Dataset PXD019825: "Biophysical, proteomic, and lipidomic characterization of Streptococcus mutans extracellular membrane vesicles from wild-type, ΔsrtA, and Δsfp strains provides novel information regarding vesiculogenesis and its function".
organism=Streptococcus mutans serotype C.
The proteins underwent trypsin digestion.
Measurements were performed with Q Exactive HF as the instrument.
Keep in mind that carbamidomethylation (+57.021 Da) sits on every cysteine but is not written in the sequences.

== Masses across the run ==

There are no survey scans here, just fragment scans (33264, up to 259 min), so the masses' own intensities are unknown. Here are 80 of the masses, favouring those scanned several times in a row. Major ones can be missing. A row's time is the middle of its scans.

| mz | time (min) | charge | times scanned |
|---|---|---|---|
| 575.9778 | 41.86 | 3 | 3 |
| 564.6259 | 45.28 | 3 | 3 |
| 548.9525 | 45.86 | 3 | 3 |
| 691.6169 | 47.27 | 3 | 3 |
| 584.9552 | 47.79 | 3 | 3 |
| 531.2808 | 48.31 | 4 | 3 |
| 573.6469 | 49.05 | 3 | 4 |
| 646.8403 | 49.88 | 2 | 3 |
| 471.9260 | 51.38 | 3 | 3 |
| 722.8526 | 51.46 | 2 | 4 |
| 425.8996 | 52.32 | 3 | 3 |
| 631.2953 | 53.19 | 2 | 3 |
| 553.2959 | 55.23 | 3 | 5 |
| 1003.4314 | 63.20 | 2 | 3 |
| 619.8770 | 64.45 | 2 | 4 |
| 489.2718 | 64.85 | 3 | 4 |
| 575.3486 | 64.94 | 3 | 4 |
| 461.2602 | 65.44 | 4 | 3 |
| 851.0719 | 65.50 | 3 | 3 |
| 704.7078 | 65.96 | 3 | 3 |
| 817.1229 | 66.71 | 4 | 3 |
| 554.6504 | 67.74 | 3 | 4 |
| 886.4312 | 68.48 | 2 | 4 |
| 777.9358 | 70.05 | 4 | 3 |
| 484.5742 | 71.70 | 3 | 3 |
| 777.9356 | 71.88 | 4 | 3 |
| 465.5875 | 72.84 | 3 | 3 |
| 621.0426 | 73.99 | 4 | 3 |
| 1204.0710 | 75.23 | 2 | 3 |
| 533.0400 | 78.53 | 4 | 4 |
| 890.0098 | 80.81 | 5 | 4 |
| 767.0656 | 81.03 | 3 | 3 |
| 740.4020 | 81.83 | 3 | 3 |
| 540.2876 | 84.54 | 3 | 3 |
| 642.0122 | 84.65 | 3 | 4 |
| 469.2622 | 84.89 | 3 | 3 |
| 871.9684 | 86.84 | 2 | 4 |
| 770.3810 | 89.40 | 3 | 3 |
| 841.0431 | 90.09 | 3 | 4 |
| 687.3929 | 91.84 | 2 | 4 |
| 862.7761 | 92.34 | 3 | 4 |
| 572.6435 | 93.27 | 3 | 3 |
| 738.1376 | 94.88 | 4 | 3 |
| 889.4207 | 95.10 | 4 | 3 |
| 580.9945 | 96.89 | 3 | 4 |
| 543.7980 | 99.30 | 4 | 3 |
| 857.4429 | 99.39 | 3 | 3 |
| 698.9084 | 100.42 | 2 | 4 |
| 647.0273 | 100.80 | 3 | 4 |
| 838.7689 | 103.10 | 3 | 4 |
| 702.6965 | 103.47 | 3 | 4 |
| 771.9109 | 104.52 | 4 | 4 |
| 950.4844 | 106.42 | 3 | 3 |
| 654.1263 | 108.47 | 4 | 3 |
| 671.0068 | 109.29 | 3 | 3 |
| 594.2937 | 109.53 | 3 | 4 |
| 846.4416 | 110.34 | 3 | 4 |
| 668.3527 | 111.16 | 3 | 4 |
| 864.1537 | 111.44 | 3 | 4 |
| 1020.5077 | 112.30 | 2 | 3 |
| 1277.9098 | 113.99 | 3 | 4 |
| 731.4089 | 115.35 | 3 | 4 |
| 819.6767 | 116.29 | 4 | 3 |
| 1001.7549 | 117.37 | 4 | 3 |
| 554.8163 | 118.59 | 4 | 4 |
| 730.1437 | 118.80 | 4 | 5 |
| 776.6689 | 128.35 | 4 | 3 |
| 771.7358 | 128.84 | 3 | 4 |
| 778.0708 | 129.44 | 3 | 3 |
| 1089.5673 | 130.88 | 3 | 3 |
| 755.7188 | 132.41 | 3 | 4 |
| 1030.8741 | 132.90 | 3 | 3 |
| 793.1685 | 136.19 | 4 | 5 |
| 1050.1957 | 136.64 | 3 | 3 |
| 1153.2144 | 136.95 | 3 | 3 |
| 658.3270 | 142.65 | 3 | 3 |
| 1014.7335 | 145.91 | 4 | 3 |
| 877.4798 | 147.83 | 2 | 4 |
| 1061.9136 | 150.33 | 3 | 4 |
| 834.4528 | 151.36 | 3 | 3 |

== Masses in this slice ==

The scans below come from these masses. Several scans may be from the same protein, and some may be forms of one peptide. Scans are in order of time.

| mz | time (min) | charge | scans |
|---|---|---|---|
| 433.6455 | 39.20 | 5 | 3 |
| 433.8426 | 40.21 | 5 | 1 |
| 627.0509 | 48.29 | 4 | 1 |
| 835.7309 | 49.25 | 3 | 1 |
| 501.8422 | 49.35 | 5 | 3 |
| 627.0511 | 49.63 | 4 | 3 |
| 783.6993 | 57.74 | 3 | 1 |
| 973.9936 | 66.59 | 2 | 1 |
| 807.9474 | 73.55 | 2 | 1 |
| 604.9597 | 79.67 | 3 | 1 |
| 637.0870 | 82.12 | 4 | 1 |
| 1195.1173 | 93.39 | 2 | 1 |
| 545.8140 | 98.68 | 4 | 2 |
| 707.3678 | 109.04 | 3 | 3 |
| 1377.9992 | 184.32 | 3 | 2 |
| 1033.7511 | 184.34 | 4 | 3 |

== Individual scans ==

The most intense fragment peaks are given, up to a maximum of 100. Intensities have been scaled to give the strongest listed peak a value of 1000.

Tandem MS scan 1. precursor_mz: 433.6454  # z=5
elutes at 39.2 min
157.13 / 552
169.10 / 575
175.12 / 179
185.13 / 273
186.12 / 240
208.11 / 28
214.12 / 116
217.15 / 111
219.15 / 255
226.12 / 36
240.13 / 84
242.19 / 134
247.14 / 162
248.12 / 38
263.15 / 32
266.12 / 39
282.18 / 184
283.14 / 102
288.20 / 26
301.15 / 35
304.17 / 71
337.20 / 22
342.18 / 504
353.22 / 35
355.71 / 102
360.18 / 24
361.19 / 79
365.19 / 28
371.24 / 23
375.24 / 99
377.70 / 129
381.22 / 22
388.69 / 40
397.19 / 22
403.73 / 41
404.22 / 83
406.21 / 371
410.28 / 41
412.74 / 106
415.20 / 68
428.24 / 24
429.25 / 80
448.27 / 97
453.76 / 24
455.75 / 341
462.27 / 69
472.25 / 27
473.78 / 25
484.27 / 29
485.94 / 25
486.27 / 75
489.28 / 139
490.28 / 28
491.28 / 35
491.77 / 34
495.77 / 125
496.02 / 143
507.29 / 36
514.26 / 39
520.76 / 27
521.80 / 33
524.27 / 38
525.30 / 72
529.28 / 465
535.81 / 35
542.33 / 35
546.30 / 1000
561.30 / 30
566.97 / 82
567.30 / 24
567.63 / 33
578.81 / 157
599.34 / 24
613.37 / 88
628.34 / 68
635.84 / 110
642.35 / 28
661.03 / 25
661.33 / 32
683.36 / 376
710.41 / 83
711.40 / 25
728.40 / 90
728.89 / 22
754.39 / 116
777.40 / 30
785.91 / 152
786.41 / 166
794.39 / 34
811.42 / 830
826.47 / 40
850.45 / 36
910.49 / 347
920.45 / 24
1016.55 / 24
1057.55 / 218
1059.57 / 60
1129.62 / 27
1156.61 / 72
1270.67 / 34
Proposed peptide: IAPALKDGKNVFVGAHGNSIR
Match probability: 99%
From: 2,3-bisphosphoglycerate-dependent phosphoglycerate mutase (gpmA, P59161)
Ion assignments: 157.13 -> a_2 | 169.10 -> AP internal | 175.12 -> y_1 | 185.13 -> b_2 | 186.12 -> GK internal | 214.12 -> NV internal | 219.15 -> VF-CO internal | 240.13 -> APA internal | 242.19 -> LK internal | 247.14 -> VF internal | 266.12 -> GAH internal | 282.18 -> b_3 | 288.20 -> y_2 | 301.15 -> KDG internal | 304.17 -> y_9^3+ | 342.18 -> y_6^2+ | 353.22 -> b_4 | 361.19 -> NVF internal | 365.19 -> VGAH internal | 375.24 -> y_3 | 377.70 -> y_7^2+ | 406.21 -> y_8^2+ | 410.28 -> PALK internal | 415.20 -> DGKN internal | 429.25 -> KDGK internal | 455.75 -> y_9^2+ | 472.25 -> y_4-NH3 | 485.94 -> y_14^3+ | 489.28 -> y_4 | 520.76 -> y_10-NH3^2+ | 524.27 -> y_15^3+ | 525.30 -> PALKD internal | 529.28 -> y_10^2+ | 546.30 -> y_5 | 566.97 -> y_16^3+ | 578.81 -> y_11^2+ | 628.34 -> y_18^3+ | 635.84 -> y_12^2+ | 683.36 -> y_6 | 728.40 -> y_14^2+ | 754.39 -> y_7 | 777.40 -> y_15-NH3^2+ | 785.91 -> y_15^2+ | 786.41 -> y_15^2+ iso1 | 794.39 -> y_8-NH3 | 811.42 -> y_8 | 910.49 -> y_9 | 1057.55 -> y_10 | 1156.61 -> y_11 | 1270.67 -> y_12

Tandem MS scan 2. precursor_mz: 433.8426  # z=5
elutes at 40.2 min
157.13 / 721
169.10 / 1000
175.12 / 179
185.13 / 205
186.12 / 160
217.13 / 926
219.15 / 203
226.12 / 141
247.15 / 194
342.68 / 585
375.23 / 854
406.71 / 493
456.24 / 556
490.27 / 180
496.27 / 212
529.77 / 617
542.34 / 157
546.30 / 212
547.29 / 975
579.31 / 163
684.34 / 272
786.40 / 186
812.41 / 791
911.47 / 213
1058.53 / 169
Against scan 1, this peptide measures about 0.99 Da heavier. Recurring here: scan 1's b_2, y_1 and y_3. Moved by the same mass, divided by the ion's charge: that scan's y_4 to 490.27, y_5 to 547.29, y_6 to 684.34, y_6^2+ to 342.68, y_8 to 812.41.
Proposed peptide: IAPALKDGKNVFVGAHGN[+0.9840]SIR
Match probability: 98%
From: 2,3-bisphosphoglycerate-dependent phosphoglycerate mutase (gpmA, P59161)
Ion assignments: 157.13 -> a_2 | 169.10 -> AP internal | 175.12 -> y_1 | 185.13 -> b_2 | 186.12 -> GK internal | 219.15 -> VF-CO internal | 247.15 -> VF internal | 342.68 -> y_6^2+ | 375.23 -> y_3 | 406.71 -> y_8^2+ | 456.24 -> y_9^2+ | 490.27 -> y_4 | 529.77 -> y_10^2+ | 547.29 -> y_5 | 579.31 -> y_11^2+ | 684.34 -> y_6 | 786.40 -> y_15^2+ | 812.41 -> y_8 | 911.47 -> y_9 | 1058.53 -> y_10

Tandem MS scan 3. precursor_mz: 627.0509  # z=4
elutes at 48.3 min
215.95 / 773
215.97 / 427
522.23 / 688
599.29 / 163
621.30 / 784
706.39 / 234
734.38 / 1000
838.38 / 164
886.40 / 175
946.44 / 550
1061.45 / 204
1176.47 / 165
Proposed peptide: RSYDVLPPAMAKDDPYSAHTDR
Match probability: 90%
From: 2,3-bisphosphoglycerate-dependent phosphoglycerate mutase (gpmA, P59161)
Ion assignments: 522.23 -> b_4 | 599.29 -> y_5 | 621.30 -> b_5 | 706.39 -> a_6 | 734.38 -> b_6 | 886.40 -> y_16^2+ | 946.44 -> y_8 | 1061.45 -> y_9

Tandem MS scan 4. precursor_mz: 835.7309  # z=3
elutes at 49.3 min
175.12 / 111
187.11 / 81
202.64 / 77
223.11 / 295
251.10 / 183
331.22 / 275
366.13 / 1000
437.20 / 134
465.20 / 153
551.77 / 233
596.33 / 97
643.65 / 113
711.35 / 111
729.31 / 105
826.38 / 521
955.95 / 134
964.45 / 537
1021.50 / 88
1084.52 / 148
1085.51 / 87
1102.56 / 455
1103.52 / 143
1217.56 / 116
Proposed peptide: SYDVLPPAMAKDDPYSAHTDRR
Match probability: 90%
From: 2,3-bisphosphoglycerate-dependent phosphoglycerate mutase (gpmA, P59161)
Ion assignments: 175.12 -> y_1 | 223.11 -> a_2 | 251.10 -> b_2 | 331.22 -> y_2 | 366.13 -> b_3 | 437.20 -> a_4 | 465.20 -> b_4 | 551.77 -> y_9^2+ | 955.95 -> y_17-NH3^2+ | 964.45 -> y_17^2+ | 1084.52 -> y_9-H2O | 1085.51 -> y_9-NH3 | 1102.56 -> y_9 | 1217.56 -> y_10

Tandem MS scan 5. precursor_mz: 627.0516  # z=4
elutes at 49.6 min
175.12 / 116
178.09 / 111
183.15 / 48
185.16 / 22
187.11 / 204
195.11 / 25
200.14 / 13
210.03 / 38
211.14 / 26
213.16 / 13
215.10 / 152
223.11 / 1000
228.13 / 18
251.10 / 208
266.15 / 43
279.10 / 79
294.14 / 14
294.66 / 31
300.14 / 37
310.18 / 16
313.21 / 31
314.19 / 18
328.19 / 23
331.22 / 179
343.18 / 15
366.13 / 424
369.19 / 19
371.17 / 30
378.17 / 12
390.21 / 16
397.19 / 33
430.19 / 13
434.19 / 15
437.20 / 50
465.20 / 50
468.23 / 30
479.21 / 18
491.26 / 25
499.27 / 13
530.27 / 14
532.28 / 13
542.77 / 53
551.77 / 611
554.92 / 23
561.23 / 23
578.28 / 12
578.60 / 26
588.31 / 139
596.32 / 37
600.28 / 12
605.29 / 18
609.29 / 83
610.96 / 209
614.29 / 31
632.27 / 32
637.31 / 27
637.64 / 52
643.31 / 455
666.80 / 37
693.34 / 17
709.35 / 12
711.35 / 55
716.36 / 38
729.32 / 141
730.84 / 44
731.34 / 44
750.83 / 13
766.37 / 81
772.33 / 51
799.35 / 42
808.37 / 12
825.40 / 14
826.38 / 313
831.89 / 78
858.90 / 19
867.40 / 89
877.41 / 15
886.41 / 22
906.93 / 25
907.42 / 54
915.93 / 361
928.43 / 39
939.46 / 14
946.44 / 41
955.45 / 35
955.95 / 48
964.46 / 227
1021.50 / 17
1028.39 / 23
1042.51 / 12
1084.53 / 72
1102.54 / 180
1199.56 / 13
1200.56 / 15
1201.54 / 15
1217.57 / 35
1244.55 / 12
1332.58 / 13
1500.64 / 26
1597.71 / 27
Same neutral mass as scan 4, at another charge and at about the same time. The peaks in common include scan 4's b_3, b_4, y_1, y_2, y_9, y_9^2+, y_10 and y_17^2+.
Proposed peptide: SYDVLPPAMAKDDPYSAHTDRR
Match probability: 99%
From: 2,3-bisphosphoglycerate-dependent phosphoglycerate mutase (gpmA, P59161)
Ion assignments: 175.12 -> y_1 | 183.15 -> LP-CO internal | 185.16 -> VL-CO internal | 187.11 -> DV-CO internal | 195.11 -> PP internal | 200.14 -> AK internal | 211.14 -> LP internal | 213.16 -> VL internal | 215.10 -> DV internal | 223.11 -> a_2 | 251.10 -> b_2 | 266.15 -> PPA internal | 279.10 -> YD internal | 300.14 -> PAM internal | 313.21 -> y_2-H2O | 328.19 -> DVL internal | 331.22 -> y_2 | 366.13 -> b_3 | 369.19 -> y_6-H2O^2+ | 371.17 -> PAMA internal | 378.17 -> YDV internal | 397.19 -> PPAM internal | 430.19 -> AKDD internal | 437.20 -> a_4 | 465.20 -> b_4 | 468.23 -> PPAMA internal | 499.27 -> PAMAK internal | 530.27 -> y_4-NH3 | 542.77 -> y_9-H2O^2+ | 551.77 -> y_9^2+ | 554.92 -> y_14^3+ | 578.28 -> b_5 | 578.60 -> y_15^3+ | 596.32 -> PPAMAK internal | 600.28 -> y_10-H2O^2+ | 609.29 -> y_10^2+ | 610.96 -> y_16^3+ | 614.29 -> PAMAKD internal | 643.31 -> y_17^3+ | 666.80 -> y_11^2+ | 730.84 -> y_12^2+ | 731.34 -> y_12^2+ iso1 | 766.37 -> y_13^2+ | 831.89 -> y_14^2+ | 858.90 -> y_15-NH3^2+ | 867.40 -> y_15^2+ | 906.93 -> y_16-H2O^2+ | 907.42 -> y_16-NH3^2+ | 915.93 -> y_16^2+ | 955.45 -> y_17-H2O^2+ | 955.95 -> y_17-NH3^2+ | 964.46 -> y_17^2+ | 1084.53 -> y_9-H2O | 1102.54 -> y_9 | 1199.56 -> y_10-H2O | 1200.56 -> y_10-H2O iso1 | 1217.57 -> y_10

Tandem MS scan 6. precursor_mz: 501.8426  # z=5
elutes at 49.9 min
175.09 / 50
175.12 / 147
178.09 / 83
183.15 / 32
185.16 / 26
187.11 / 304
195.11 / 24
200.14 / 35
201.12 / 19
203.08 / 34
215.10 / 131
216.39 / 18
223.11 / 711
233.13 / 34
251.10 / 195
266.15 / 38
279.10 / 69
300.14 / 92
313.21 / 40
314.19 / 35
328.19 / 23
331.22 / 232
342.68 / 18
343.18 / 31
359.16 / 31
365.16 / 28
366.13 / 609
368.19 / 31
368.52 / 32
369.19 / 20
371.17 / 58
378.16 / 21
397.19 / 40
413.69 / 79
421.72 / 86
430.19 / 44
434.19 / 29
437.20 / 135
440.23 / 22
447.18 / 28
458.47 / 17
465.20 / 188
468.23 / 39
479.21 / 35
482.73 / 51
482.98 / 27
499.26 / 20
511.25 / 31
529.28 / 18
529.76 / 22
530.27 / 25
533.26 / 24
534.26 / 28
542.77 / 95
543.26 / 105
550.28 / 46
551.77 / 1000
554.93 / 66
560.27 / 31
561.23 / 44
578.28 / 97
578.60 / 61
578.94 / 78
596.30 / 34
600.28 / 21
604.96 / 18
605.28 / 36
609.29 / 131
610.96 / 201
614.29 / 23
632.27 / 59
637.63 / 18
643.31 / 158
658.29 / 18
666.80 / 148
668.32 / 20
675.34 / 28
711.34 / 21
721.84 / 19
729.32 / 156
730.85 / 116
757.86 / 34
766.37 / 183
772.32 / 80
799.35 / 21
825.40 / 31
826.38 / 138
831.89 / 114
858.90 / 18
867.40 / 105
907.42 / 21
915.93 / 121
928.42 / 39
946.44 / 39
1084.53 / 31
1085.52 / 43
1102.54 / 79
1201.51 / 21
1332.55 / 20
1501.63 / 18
Same neutral mass as scan 5, in a different charge state and at about the same time. The peaks in common include scan 5's y_13^2+, y_14^2+, y_14^3+, y_15^2+, y_15^3+, y_16^2+, y_16^3+ and y_17^3+.
Proposed peptide: SYDVLPPAMAKDDPYSAHTDRR
Match probability: 99%
From: 2,3-bisphosphoglycerate-dependent phosphoglycerate mutase (gpmA, P59161)
Ion assignments: 175.09 -> AM-CO internal | 175.12 -> y_1 | 187.11 -> DV-CO internal | 195.11 -> PP internal | 200.14 -> AK internal | 203.08 -> AM internal | 215.10 -> DV internal | 223.11 -> a_2 | 251.10 -> b_2 | 266.15 -> PPA internal | 279.10 -> YD internal | 300.14 -> PAM internal | 313.21 -> y_2-H2O | 314.19 -> y_2-NH3 | 328.19 -> DVL internal | 331.22 -> y_2 | 342.68 -> y_5^2+ | 359.16 -> KDD internal | 366.13 -> b_3 | 368.19 -> y_9^3+ | 368.52 -> y_9^3+ iso1 | 369.19 -> y_6-H2O^2+ | 371.17 -> PAMA internal | 378.16 -> YDV internal | 421.72 -> y_7^2+ | 430.19 -> AKDD internal | 437.20 -> a_4 | 447.18 -> b_4-H2O | 465.20 -> b_4 | 468.23 -> PPAMA internal | 511.25 -> y_13^3+ | 529.28 -> y_4-H2O | 530.27 -> y_4-NH3 | 542.77 -> y_9-H2O^2+ | 543.26 -> y_9-NH3^2+ | 550.28 -> a_5 | 551.77 -> y_9^2+ | 554.93 -> y_14^3+ | 560.27 -> b_5-H2O | 578.28 -> b_5 | 578.60 -> y_15^3+ | 578.94 -> y_15^3+ iso1 | 600.28 -> y_10-H2O^2+ | 609.29 -> y_10^2+ | 610.96 -> y_16^3+ | 643.31 -> y_17^3+ | 658.29 -> y_11-NH3^2+ | 666.80 -> y_11^2+ | 675.34 -> b_6 | 721.84 -> y_12-H2O^2+ | 730.85 -> y_12^2+ | 757.86 -> y_13-NH3^2+ | 766.37 -> y_13^2+ | 831.89 -> y_14^2+ | 867.40 -> y_15^2+ | 907.42 -> y_16-NH3^2+ | 915.93 -> y_16^2+ | 1084.53 -> y_9-H2O | 1085.52 -> y_9-NH3 | 1102.54 -> y_9

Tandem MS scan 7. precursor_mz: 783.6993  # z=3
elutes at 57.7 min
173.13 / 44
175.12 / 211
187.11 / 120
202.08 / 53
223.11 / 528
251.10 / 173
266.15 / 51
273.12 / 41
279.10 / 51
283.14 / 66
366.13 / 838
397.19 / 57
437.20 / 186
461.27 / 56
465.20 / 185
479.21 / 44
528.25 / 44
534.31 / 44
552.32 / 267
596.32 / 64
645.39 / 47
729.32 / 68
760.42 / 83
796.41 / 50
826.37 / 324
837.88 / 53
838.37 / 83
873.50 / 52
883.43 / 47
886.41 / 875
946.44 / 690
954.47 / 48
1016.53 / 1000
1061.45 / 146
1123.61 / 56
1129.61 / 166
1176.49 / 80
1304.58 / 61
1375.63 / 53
Relative to scan 4, this peptide measures about 156.09 Da lighter. Shared peaks include scan 4's b_2, b_3, b_4 and y_1. Moved by the same mass, divided by the ion's charge: scan 4's y_10 to 1061.45 (y_9 here), y_17^2+ to 886.41 (y_16^2+ here).
Proposed peptide: SYDVLPPAMAKDDPYSAHTDR
Match probability: 99%
From: 2,3-bisphosphoglycerate-dependent phosphoglycerate mutase (gpmA, P59161)
Ion assignments: 175.12 -> y_1 | 223.11 -> a_2 | 251.10 -> b_2 | 266.15 -> PPA internal | 273.12 -> y_2-NH3 | 279.10 -> YD internal | 366.13 -> b_3 | 437.20 -> a_4 | 465.20 -> b_4 | 528.25 -> y_4 | 596.32 -> PPAMAK internal | 837.88 -> y_15^2+ | 886.41 -> y_16^2+ | 946.44 -> y_8 | 1061.45 -> y_9 | 1176.49 -> y_10 | 1304.58 -> y_11 | 1375.63 -> y_12

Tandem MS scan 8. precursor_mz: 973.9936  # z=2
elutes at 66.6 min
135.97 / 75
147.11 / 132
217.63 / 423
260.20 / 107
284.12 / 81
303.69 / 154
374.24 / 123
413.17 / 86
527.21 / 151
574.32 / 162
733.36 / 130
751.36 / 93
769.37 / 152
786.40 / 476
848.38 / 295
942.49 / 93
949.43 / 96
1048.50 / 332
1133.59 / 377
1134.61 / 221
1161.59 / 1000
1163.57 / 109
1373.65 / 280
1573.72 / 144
Proposed peptide: RYANLDDTVIPDAENLK
Match probability: 99%
From: 2,3-bisphosphoglycerate-dependent phosphoglycerate mutase (gpmA, P59161)
Ion assignments: 147.11 -> y_1 | 260.20 -> y_2 | 284.12 -> PDA internal | 374.24 -> y_3 | 413.17 -> PDAE internal | 527.21 -> PDAEN internal | 574.32 -> y_5 | 733.36 -> b_6 | 769.37 -> y_7-NH3 | 786.40 -> y_7 | 848.38 -> b_7 | 949.43 -> b_8 | 1048.50 -> b_9 | 1133.59 -> a_10 | 1161.59 -> b_10 | 1373.65 -> b_12

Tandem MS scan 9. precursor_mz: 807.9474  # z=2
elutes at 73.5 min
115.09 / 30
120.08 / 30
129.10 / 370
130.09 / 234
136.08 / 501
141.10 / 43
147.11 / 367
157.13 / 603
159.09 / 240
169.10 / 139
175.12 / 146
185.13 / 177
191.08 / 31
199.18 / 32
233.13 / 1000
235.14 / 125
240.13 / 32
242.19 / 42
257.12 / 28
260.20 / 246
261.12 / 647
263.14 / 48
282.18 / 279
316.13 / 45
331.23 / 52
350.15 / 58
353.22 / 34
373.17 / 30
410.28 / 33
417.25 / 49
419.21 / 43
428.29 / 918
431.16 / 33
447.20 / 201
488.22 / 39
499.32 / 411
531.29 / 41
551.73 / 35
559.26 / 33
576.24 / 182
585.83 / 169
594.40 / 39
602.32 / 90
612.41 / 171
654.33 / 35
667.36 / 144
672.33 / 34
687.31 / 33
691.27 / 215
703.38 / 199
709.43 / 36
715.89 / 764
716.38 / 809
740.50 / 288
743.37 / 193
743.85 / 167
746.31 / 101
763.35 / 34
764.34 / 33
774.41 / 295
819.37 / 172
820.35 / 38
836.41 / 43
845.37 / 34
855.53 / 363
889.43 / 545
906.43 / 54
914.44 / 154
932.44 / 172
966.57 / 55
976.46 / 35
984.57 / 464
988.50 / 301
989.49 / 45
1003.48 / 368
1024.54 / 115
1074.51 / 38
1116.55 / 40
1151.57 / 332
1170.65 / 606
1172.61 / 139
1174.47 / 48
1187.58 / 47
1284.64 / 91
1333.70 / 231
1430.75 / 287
Proposed peptide: ALPYWEDKIAPALK
Match probability: 99%
From: 2,3-bisphosphoglycerate-dependent phosphoglycerate mutase (gpmA, P59161)
Ion assignments: 129.10 -> y_1-H2O | 130.09 -> y_1-NH3 | 136.08 -> immonium Y | 141.10 -> AP-CO internal | 147.11 -> y_1 | 157.13 -> a_2 | 159.09 -> immonium W | 169.10 -> AP internal | 185.13 -> b_2 | 233.13 -> PY-CO internal | 240.13 -> APA internal | 242.19 -> y_2-H2O | 260.20 -> y_2 | 261.12 -> PY internal | 282.18 -> b_3 | 316.13 -> WE internal | 331.23 -> y_3 | 350.15 -> YW internal | 353.22 -> IAPA internal | 373.17 -> EDK internal | 410.28 -> y_4-H2O | 428.29 -> y_4 | 431.16 -> WED internal | 447.20 -> PYW internal | 499.32 -> y_5 | 576.24 -> PYWE internal | 585.83 -> y_10^2+ | 612.41 -> y_6 | 667.36 -> y_11^2+ | 691.27 -> PYWED internal | 715.89 -> y_12^2+ | 716.38 -> y_12^2+ iso1 | 740.50 -> y_7 | 819.37 -> PYWEDK internal | 855.53 -> y_8 | 966.57 -> y_9-H2O | 984.57 -> y_9 | 1003.48 -> b_8 | 1170.65 -> y_10 | 1284.64 -> b_11 | 1333.70 -> y_11 | 1430.75 -> y_12

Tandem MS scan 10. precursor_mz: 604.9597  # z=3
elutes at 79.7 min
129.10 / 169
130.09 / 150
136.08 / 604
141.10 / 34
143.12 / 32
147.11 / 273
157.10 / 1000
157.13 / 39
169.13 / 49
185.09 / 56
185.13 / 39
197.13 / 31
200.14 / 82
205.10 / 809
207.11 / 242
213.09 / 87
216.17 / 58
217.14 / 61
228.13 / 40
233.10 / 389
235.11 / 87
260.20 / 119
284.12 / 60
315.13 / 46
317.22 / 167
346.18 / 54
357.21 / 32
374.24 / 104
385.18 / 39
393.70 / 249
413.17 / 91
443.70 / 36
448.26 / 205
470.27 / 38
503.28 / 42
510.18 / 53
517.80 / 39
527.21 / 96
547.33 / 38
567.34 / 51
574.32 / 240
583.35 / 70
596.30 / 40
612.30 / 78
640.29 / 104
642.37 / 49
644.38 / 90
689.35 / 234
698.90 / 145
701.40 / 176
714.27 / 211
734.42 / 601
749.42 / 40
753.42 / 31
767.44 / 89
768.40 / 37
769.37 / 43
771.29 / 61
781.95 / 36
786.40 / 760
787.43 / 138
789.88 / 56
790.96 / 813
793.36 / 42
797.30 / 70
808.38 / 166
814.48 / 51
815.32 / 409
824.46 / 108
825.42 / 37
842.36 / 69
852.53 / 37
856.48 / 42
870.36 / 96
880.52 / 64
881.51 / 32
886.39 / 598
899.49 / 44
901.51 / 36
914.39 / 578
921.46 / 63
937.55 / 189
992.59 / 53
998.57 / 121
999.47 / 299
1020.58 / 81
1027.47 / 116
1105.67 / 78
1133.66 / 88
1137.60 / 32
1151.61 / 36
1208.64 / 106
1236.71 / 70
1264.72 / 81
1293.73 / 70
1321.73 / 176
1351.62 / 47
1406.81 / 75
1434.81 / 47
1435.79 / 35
Compared with scan 8, the neutral mass is about 134.12 Da lighter. Recurring here: scan 8's y_1, y_2, y_3, y_5 and y_7. Moved by the same mass: scan 8's b_7 to 714.27 (b_6 here), b_8 to 815.32 (b_7 here), b_9 to 914.39 (b_8 here), b_10 to 1027.47 (b_9 here).
Proposed peptide: YANLDDTVIPDAENLK with a sodium ion in place of a proton (+21.982 Da) (unlocalised)
Match probability: 90%
From: 2,3-bisphosphoglycerate-dependent phosphoglycerate mutase (gpmA, P59161)
Ion assignments: 129.10 -> y_1-H2O | 130.09 -> y_1-NH3 | 136.08 -> immonium Y | 147.11 -> y_1 | 207.11 -> a_2 | 235.11 -> b_2 | 260.20 -> y_2 | 284.12 -> PDA internal | 315.13 -> AEN internal | 357.21 -> y_3-NH3 | 374.24 -> y_3 | 393.70 -> y_7^2+ | 413.17 -> PDAE internal | 503.28 -> y_4 | 527.21 -> PDAEN internal | 574.32 -> y_5 | 640.29 -> PDAENL internal | 689.35 -> y_6 | 714.27 -> b_6 | 769.37 -> y_7-NH3 | 786.40 -> y_7 | 789.88 -> y_14^2+ | 797.30 -> b_7-H2O | 815.32 -> b_7 | 886.39 -> a_8 | 899.49 -> y_8 | 914.39 -> b_8 | 999.47 -> a_9 | 1027.47 -> b_9 | 1351.62 -> y_12

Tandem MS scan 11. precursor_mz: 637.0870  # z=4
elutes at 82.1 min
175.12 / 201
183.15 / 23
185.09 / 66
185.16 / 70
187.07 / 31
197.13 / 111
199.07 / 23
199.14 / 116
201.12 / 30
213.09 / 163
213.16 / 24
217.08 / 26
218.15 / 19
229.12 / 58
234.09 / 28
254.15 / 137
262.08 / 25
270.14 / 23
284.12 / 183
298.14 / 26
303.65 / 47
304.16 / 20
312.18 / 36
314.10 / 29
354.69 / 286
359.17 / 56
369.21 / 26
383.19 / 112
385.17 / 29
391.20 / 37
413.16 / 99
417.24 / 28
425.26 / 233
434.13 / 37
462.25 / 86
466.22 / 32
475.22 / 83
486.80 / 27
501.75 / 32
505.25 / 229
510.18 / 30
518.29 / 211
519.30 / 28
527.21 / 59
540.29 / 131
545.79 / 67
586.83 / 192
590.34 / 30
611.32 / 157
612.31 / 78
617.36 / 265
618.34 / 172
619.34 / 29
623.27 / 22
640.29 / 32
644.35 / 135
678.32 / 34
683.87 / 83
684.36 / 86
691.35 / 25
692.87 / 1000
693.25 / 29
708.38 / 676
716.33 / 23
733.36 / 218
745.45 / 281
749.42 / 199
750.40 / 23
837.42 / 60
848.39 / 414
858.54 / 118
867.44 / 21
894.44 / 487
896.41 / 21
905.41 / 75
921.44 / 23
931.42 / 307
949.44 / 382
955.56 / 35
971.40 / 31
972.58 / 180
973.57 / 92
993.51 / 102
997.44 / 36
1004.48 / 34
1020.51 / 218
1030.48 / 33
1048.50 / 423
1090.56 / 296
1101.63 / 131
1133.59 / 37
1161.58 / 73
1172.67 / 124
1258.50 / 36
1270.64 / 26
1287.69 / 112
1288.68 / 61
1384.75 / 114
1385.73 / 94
Compared with scan 8, the neutral mass is about 598.35 Da heavier. Shared peaks include that scan's b_6, b_7, b_8, b_9 and b_10. Moved by the same mass: that scan's y_1 to 745.45 (y_6 here), y_2 to 858.54 (y_7 here), y_3 to 972.58 (y_8 here), y_5 to 1172.67 (y_10 here), y_7 to 1384.75 (y_12 here).
Proposed peptide: RYANLDDTVIPDAENLKVTLER
Match probability: 99%
From: 2,3-bisphosphoglycerate-dependent phosphoglycerate mutase (gpmA, P59161)
Ion assignments: 175.12 -> y_1 | 185.09 -> PD-CO internal | 185.16 -> VI-CO internal | 187.07 -> DA internal | 199.07 -> DT-H2O internal | 201.12 -> TV internal | 213.09 -> PD internal | 213.16 -> VI internal | 217.08 -> DT internal | 229.12 -> LD internal | 284.12 -> PDA internal | 304.16 -> y_2 | 391.20 -> b_3 | 413.16 -> PDAE internal | 417.24 -> y_3 | 462.25 -> y_12^3+ | 466.22 -> b_8-H2O^2+ | 475.22 -> b_8^2+ | 486.80 -> y_8^2+ | 505.25 -> b_4 | 518.29 -> y_4 | 527.21 -> PDAEN internal | 586.83 -> y_10^2+ | 590.34 -> a_5 | 617.36 -> y_5 | 618.34 -> b_5 | 640.29 -> PDAENL internal | 644.35 -> y_11^2+ | 683.87 -> y_12-H2O^2+ | 684.36 -> y_12-NH3^2+ | 692.87 -> y_12^2+ | 716.33 -> b_6-NH3 | 733.36 -> b_6 | 745.45 -> y_6 | 749.42 -> y_13^2+ | 848.39 -> b_7 | 858.54 -> y_7 | 921.44 -> a_8 | 931.42 -> b_8-H2O | 949.44 -> b_8 | 955.56 -> y_8-NH3 | 972.58 -> y_8 | 1020.51 -> a_9 | 1048.50 -> b_9 | 1101.63 -> y_9 | 1133.59 -> a_10 | 1161.58 -> b_10 | 1172.67 -> y_10 | 1287.69 -> y_11 | 1384.75 -> y_12
Probable second peptide in the scan: VVCTGDFKFDWTPVGEPADIHR (4+), giving 199.14 -> b_2 | 312.18 -> y_2 | 359.17 -> b_3 | 425.26 -> y_3 | 540.29 -> y_4 | 611.32 -> y_5 | 708.38 -> y_6 | 837.42 -> y_7 | 894.44 -> y_8 | 993.51 -> y_9 | 1090.56 -> y_10

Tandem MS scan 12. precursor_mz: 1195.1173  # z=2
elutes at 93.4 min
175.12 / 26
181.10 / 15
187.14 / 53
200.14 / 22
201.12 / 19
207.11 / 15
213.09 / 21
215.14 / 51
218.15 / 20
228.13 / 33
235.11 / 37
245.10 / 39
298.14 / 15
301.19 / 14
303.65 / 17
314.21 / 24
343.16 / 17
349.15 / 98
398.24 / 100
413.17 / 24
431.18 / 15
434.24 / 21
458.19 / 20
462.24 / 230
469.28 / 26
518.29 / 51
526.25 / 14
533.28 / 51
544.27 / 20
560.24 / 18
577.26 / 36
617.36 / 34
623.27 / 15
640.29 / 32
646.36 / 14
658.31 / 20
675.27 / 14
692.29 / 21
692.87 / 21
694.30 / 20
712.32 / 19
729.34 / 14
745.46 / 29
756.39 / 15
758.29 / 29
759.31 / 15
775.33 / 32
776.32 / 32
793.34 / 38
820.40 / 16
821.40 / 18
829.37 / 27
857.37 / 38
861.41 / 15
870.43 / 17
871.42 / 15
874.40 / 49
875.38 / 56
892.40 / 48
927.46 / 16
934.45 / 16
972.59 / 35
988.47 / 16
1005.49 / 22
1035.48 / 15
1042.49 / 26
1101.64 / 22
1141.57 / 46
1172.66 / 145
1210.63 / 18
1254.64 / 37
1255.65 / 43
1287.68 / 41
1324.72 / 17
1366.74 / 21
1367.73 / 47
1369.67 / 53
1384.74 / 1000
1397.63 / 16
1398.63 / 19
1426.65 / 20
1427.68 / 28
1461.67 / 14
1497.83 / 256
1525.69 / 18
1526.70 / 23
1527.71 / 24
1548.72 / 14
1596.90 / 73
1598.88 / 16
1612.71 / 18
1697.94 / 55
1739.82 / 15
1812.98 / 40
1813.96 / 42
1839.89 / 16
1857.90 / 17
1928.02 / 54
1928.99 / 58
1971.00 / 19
Against scan 11, this peptide measures about 156.10 Da lighter. Recurring here: scan 11's y_5, y_6, y_8, y_9, y_10, y_11, y_12 and y_12^2+. Shifted by that mass: that scan's b_3 to 235.11 (b_2 here), b_4 to 349.15 (b_3 here), b_5 to 462.24 (b_4 here), b_6 to 577.26 (b_5 here), b_7 to 692.29 (b_6 here).
Proposed peptide: YANLDDTVIPDAENLKVTLER
Match probability: 99%
From: 2,3-bisphosphoglycerate-dependent phosphoglycerate mutase (gpmA, P59161)
Ion assignments: 175.12 -> y_1 | 187.14 -> TL-CO internal | 200.14 -> NL-CO internal | 201.12 -> TV internal | 207.11 -> a_2 | 213.09 -> PD internal | 215.14 -> TL internal | 228.13 -> NL internal | 235.11 -> b_2 | 314.21 -> TVI internal | 343.16 -> NLD internal | 349.15 -> b_3 | 413.17 -> PDAE internal | 431.18 -> DDTV internal | 434.24 -> a_4 | 458.19 -> NLDD internal | 462.24 -> b_4 | 518.29 -> y_4 | 560.24 -> b_5-NH3 | 577.26 -> b_5 | 617.36 -> y_5 | 640.29 -> PDAENL internal | 675.27 -> b_6-NH3 | 692.29 -> b_6 | 692.87 -> y_12^2+ | 745.46 -> y_6 | 775.33 -> b_7-H2O | 776.32 -> b_7-NH3 | 793.34 -> b_7 | 874.40 -> b_8-H2O | 875.38 -> b_8-NH3 | 892.40 -> b_8 | 927.46 -> b_17-H2O^2+ | 972.59 -> y_8 | 988.47 -> b_9-NH3 | 1005.49 -> b_9 | 1101.64 -> y_9 | 1172.66 -> y_10 | 1287.68 -> y_11 | 1366.74 -> y_12-H2O | 1367.73 -> y_12-NH3 | 1384.74 -> y_12 | 1497.83 -> y_13 | 1596.90 -> y_14 | 1697.94 -> y_15 | 1812.98 -> y_16 | 1928.02 -> y_17

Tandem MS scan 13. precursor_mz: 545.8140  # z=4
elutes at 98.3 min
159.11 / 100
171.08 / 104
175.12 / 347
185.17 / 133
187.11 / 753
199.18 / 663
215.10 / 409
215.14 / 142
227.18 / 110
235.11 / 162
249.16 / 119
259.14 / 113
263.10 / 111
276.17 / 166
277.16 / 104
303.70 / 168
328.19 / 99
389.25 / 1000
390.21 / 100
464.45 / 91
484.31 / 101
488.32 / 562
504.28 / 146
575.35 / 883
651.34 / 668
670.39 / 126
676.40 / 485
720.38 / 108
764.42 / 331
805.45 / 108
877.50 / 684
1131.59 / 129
Proposed peptide: LIKEADIKFDLAFTSVLTR
Match probability: 99%
From: 2,3-bisphosphoglycerate-dependent phosphoglycerate mutase (gpmA, P59161)
Ion assignments: 159.11 -> SV-CO internal | 175.12 -> y_1 | 187.11 -> SV internal | 199.18 -> a_2 | 215.14 -> LT internal | 227.18 -> b_2 | 235.11 -> FD-CO internal | 259.14 -> y_2-NH3 | 263.10 -> FD internal | 276.17 -> y_2 | 389.25 -> y_3 | 484.31 -> b_4 | 488.32 -> y_4 | 575.35 -> y_5 | 670.39 -> b_6 | 676.40 -> y_6 | 805.45 -> y_7-H2O

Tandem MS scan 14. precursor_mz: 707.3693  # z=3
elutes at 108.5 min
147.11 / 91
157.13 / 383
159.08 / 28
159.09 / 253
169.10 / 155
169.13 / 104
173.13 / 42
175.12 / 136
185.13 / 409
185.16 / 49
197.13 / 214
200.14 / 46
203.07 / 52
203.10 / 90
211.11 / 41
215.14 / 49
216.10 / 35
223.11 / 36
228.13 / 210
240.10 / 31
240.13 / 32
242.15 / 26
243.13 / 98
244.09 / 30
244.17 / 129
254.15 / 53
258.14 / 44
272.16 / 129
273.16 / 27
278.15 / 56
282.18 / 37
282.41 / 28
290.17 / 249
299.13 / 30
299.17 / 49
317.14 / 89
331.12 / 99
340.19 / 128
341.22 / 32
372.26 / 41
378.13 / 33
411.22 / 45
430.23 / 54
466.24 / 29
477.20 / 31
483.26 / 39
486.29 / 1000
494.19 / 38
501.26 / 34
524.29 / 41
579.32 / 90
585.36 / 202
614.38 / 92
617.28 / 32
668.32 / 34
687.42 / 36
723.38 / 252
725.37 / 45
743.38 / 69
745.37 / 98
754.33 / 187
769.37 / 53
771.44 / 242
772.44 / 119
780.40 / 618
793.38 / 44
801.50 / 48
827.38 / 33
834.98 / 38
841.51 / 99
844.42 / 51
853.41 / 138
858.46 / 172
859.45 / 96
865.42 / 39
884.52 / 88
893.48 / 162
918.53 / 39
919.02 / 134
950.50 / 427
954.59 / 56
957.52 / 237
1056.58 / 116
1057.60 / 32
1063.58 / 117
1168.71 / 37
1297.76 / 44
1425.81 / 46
Proposed peptide: TTNLALEYSDQLWVPVE[+14.0157]K
Match probability: 90%
From: 2,3-bisphosphoglycerate-dependent phosphoglycerate mutase (gpmA, P59161)
Ion assignments: 147.11 -> y_1 | 159.09 -> immonium W | 203.10 -> b_2 | 272.16 -> y_2-H2O | 290.17 -> y_2 | 299.13 -> b_3-H2O | 299.17 -> NLA internal | 317.14 -> b_3 | 331.12 -> SDQ internal | 340.19 -> PVE[+14.0157] internal | 430.23 -> b_4 | 483.26 -> b_5-H2O | 486.29 -> y_4 | 494.19 -> YSDQ internal | 501.26 -> b_5 | 585.36 -> y_5 | 725.37 -> b_7-H2O | 743.38 -> b_7 | 745.37 -> y_12-NH3^2+ | 771.44 -> y_6 | 884.52 -> y_7 | 893.48 -> y_15-H2O^2+ | 950.50 -> y_16-H2O^2+

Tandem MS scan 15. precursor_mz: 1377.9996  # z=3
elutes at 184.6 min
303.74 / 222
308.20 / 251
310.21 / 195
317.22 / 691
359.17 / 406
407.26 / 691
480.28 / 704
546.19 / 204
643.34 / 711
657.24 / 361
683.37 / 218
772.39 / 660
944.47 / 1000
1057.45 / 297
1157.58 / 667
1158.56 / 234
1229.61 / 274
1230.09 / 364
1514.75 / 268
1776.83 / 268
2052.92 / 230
Proposed peptide: QLSDDDIMGVEIPNFPPLVFEFDENLNVTAEYYLGK
Match probability: 60%
From: 2,3-bisphosphoglycerate-dependent phosphoglycerate mutase (gpmA, P59161), if the peptide is right
Ion assignments: 308.20 -> PPL internal | 310.21 -> PLV internal | 317.22 -> y_3 | 359.17 -> PNF internal | 407.26 -> PPLV internal | 480.28 -> y_4 | 643.34 -> y_5 | 657.24 -> b_6-NH3 | 683.37 -> PPLVFE internal | 772.39 -> y_6 | 944.47 -> y_8 | 1057.45 -> b_10-NH3 | 1157.58 -> y_10 | 1229.61 -> y_21^2+

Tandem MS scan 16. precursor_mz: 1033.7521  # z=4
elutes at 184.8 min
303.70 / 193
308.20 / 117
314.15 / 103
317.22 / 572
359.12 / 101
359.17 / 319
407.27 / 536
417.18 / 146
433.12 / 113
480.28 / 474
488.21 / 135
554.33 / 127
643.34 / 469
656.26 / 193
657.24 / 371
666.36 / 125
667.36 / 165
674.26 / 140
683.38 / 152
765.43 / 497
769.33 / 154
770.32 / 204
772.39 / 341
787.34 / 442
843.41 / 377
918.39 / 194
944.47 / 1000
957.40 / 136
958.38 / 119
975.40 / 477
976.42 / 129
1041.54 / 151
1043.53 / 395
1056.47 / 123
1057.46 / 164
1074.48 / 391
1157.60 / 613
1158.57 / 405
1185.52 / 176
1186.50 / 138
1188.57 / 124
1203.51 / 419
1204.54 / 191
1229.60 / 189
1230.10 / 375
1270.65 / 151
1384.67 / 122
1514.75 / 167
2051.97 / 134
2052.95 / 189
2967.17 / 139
Proposed peptide: QLSDDDIMGVEIPNFPPLVFEFDENLNVTAEYYLGK
Match probability: 90%
From: 2,3-bisphosphoglycerate-dependent phosphoglycerate mutase (gpmA, P59161)
Ion assignments: 308.20 -> PPL internal | 317.22 -> y_3 | 359.17 -> PNF internal | 407.27 -> PPLV internal | 417.18 -> DIMG internal | 433.12 -> SDDD internal | 480.28 -> y_4 | 554.33 -> PPLVF internal | 643.34 -> y_5 | 656.26 -> b_6-H2O | 657.24 -> b_6-NH3 | 666.36 -> PNFPPL internal | 674.26 -> b_6 | 683.38 -> PPLVFE internal | 769.33 -> b_7-H2O | 770.32 -> b_7-NH3 | 772.39 -> y_6 | 787.34 -> b_7 | 843.41 -> y_7 | 918.39 -> b_8 | 944.47 -> y_8 | 957.40 -> b_9-H2O | 958.38 -> b_9-NH3 | 975.40 -> b_9 | 1043.53 -> y_9 | 1056.47 -> b_10-H2O | 1057.46 -> b_10-NH3 | 1074.48 -> b_10 | 1157.60 -> y_10 | 1185.52 -> b_11-H2O | 1186.50 -> b_11-NH3 | 1203.51 -> b_11 | 1229.60 -> y_21^2+ | 1230.10 -> y_21^2+ iso1 | 1270.65 -> y_11 | 2051.97 -> y_17

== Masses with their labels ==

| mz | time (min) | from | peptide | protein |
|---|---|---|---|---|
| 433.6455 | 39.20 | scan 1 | IAPALKDGKNVFVGAHGNSIR | gpmA |
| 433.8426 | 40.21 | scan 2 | IAPALKDGKNVFVGAHGN[+0.9840]SIR | gpmA |
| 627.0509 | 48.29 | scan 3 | RSYDVLPPAMAKDDPYSAHTDR | gpmA |
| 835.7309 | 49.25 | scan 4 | SYDVLPPAMAKDDPYSAHTDRR | gpmA |
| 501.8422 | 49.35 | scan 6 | SYDVLPPAMAKDDPYSAHTDRR | gpmA |
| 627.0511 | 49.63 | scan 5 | SYDVLPPAMAKDDPYSAHTDRR | gpmA |
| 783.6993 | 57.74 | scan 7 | SYDVLPPAMAKDDPYSAHTDR | gpmA |
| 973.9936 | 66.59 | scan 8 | RYANLDDTVIPDAENLK | gpmA |
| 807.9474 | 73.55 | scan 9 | ALPYWEDKIAPALK | gpmA |
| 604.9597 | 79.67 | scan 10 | YANLDDTVIPDAENLK with a sodium ion in place of a proton (+21.982 Da); the site is not settled | gpmA |
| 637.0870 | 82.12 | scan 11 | RYANLDDTVIPDAENLKVTLER | gpmA |
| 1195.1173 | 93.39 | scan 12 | YANLDDTVIPDAENLKVTLER | gpmA |
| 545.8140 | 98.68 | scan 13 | LIKEADIKFDLAFTSVLTR | gpmA |
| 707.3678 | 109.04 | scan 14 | TTNLALEYSDQLWVPVE[+14.0157]K | gpmA |
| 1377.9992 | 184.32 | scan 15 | QLSDDDIMGVEIPNFPPLVFEFDENLNVTAEYYLGK (uncertain) | gpmA, if the peptide is right |
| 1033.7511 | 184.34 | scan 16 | QLSDDDIMGVEIPNFPPLVFEFDENLNVTAEYYLGK | gpmA |

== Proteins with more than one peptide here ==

- Scans 1, 2, 3, 4, 5, 6, 7, 8, 9, 10, 11, 12, 13, 14 and 16: 12 peptides of 2,3-bisphosphoglycerate-dependent phosphoglycerate mutase (gpmA, P59161). These scans cover residues 42-60, 64-81, 115-187 and 195-230 of its 230 residues. Scan 15 may belong here too.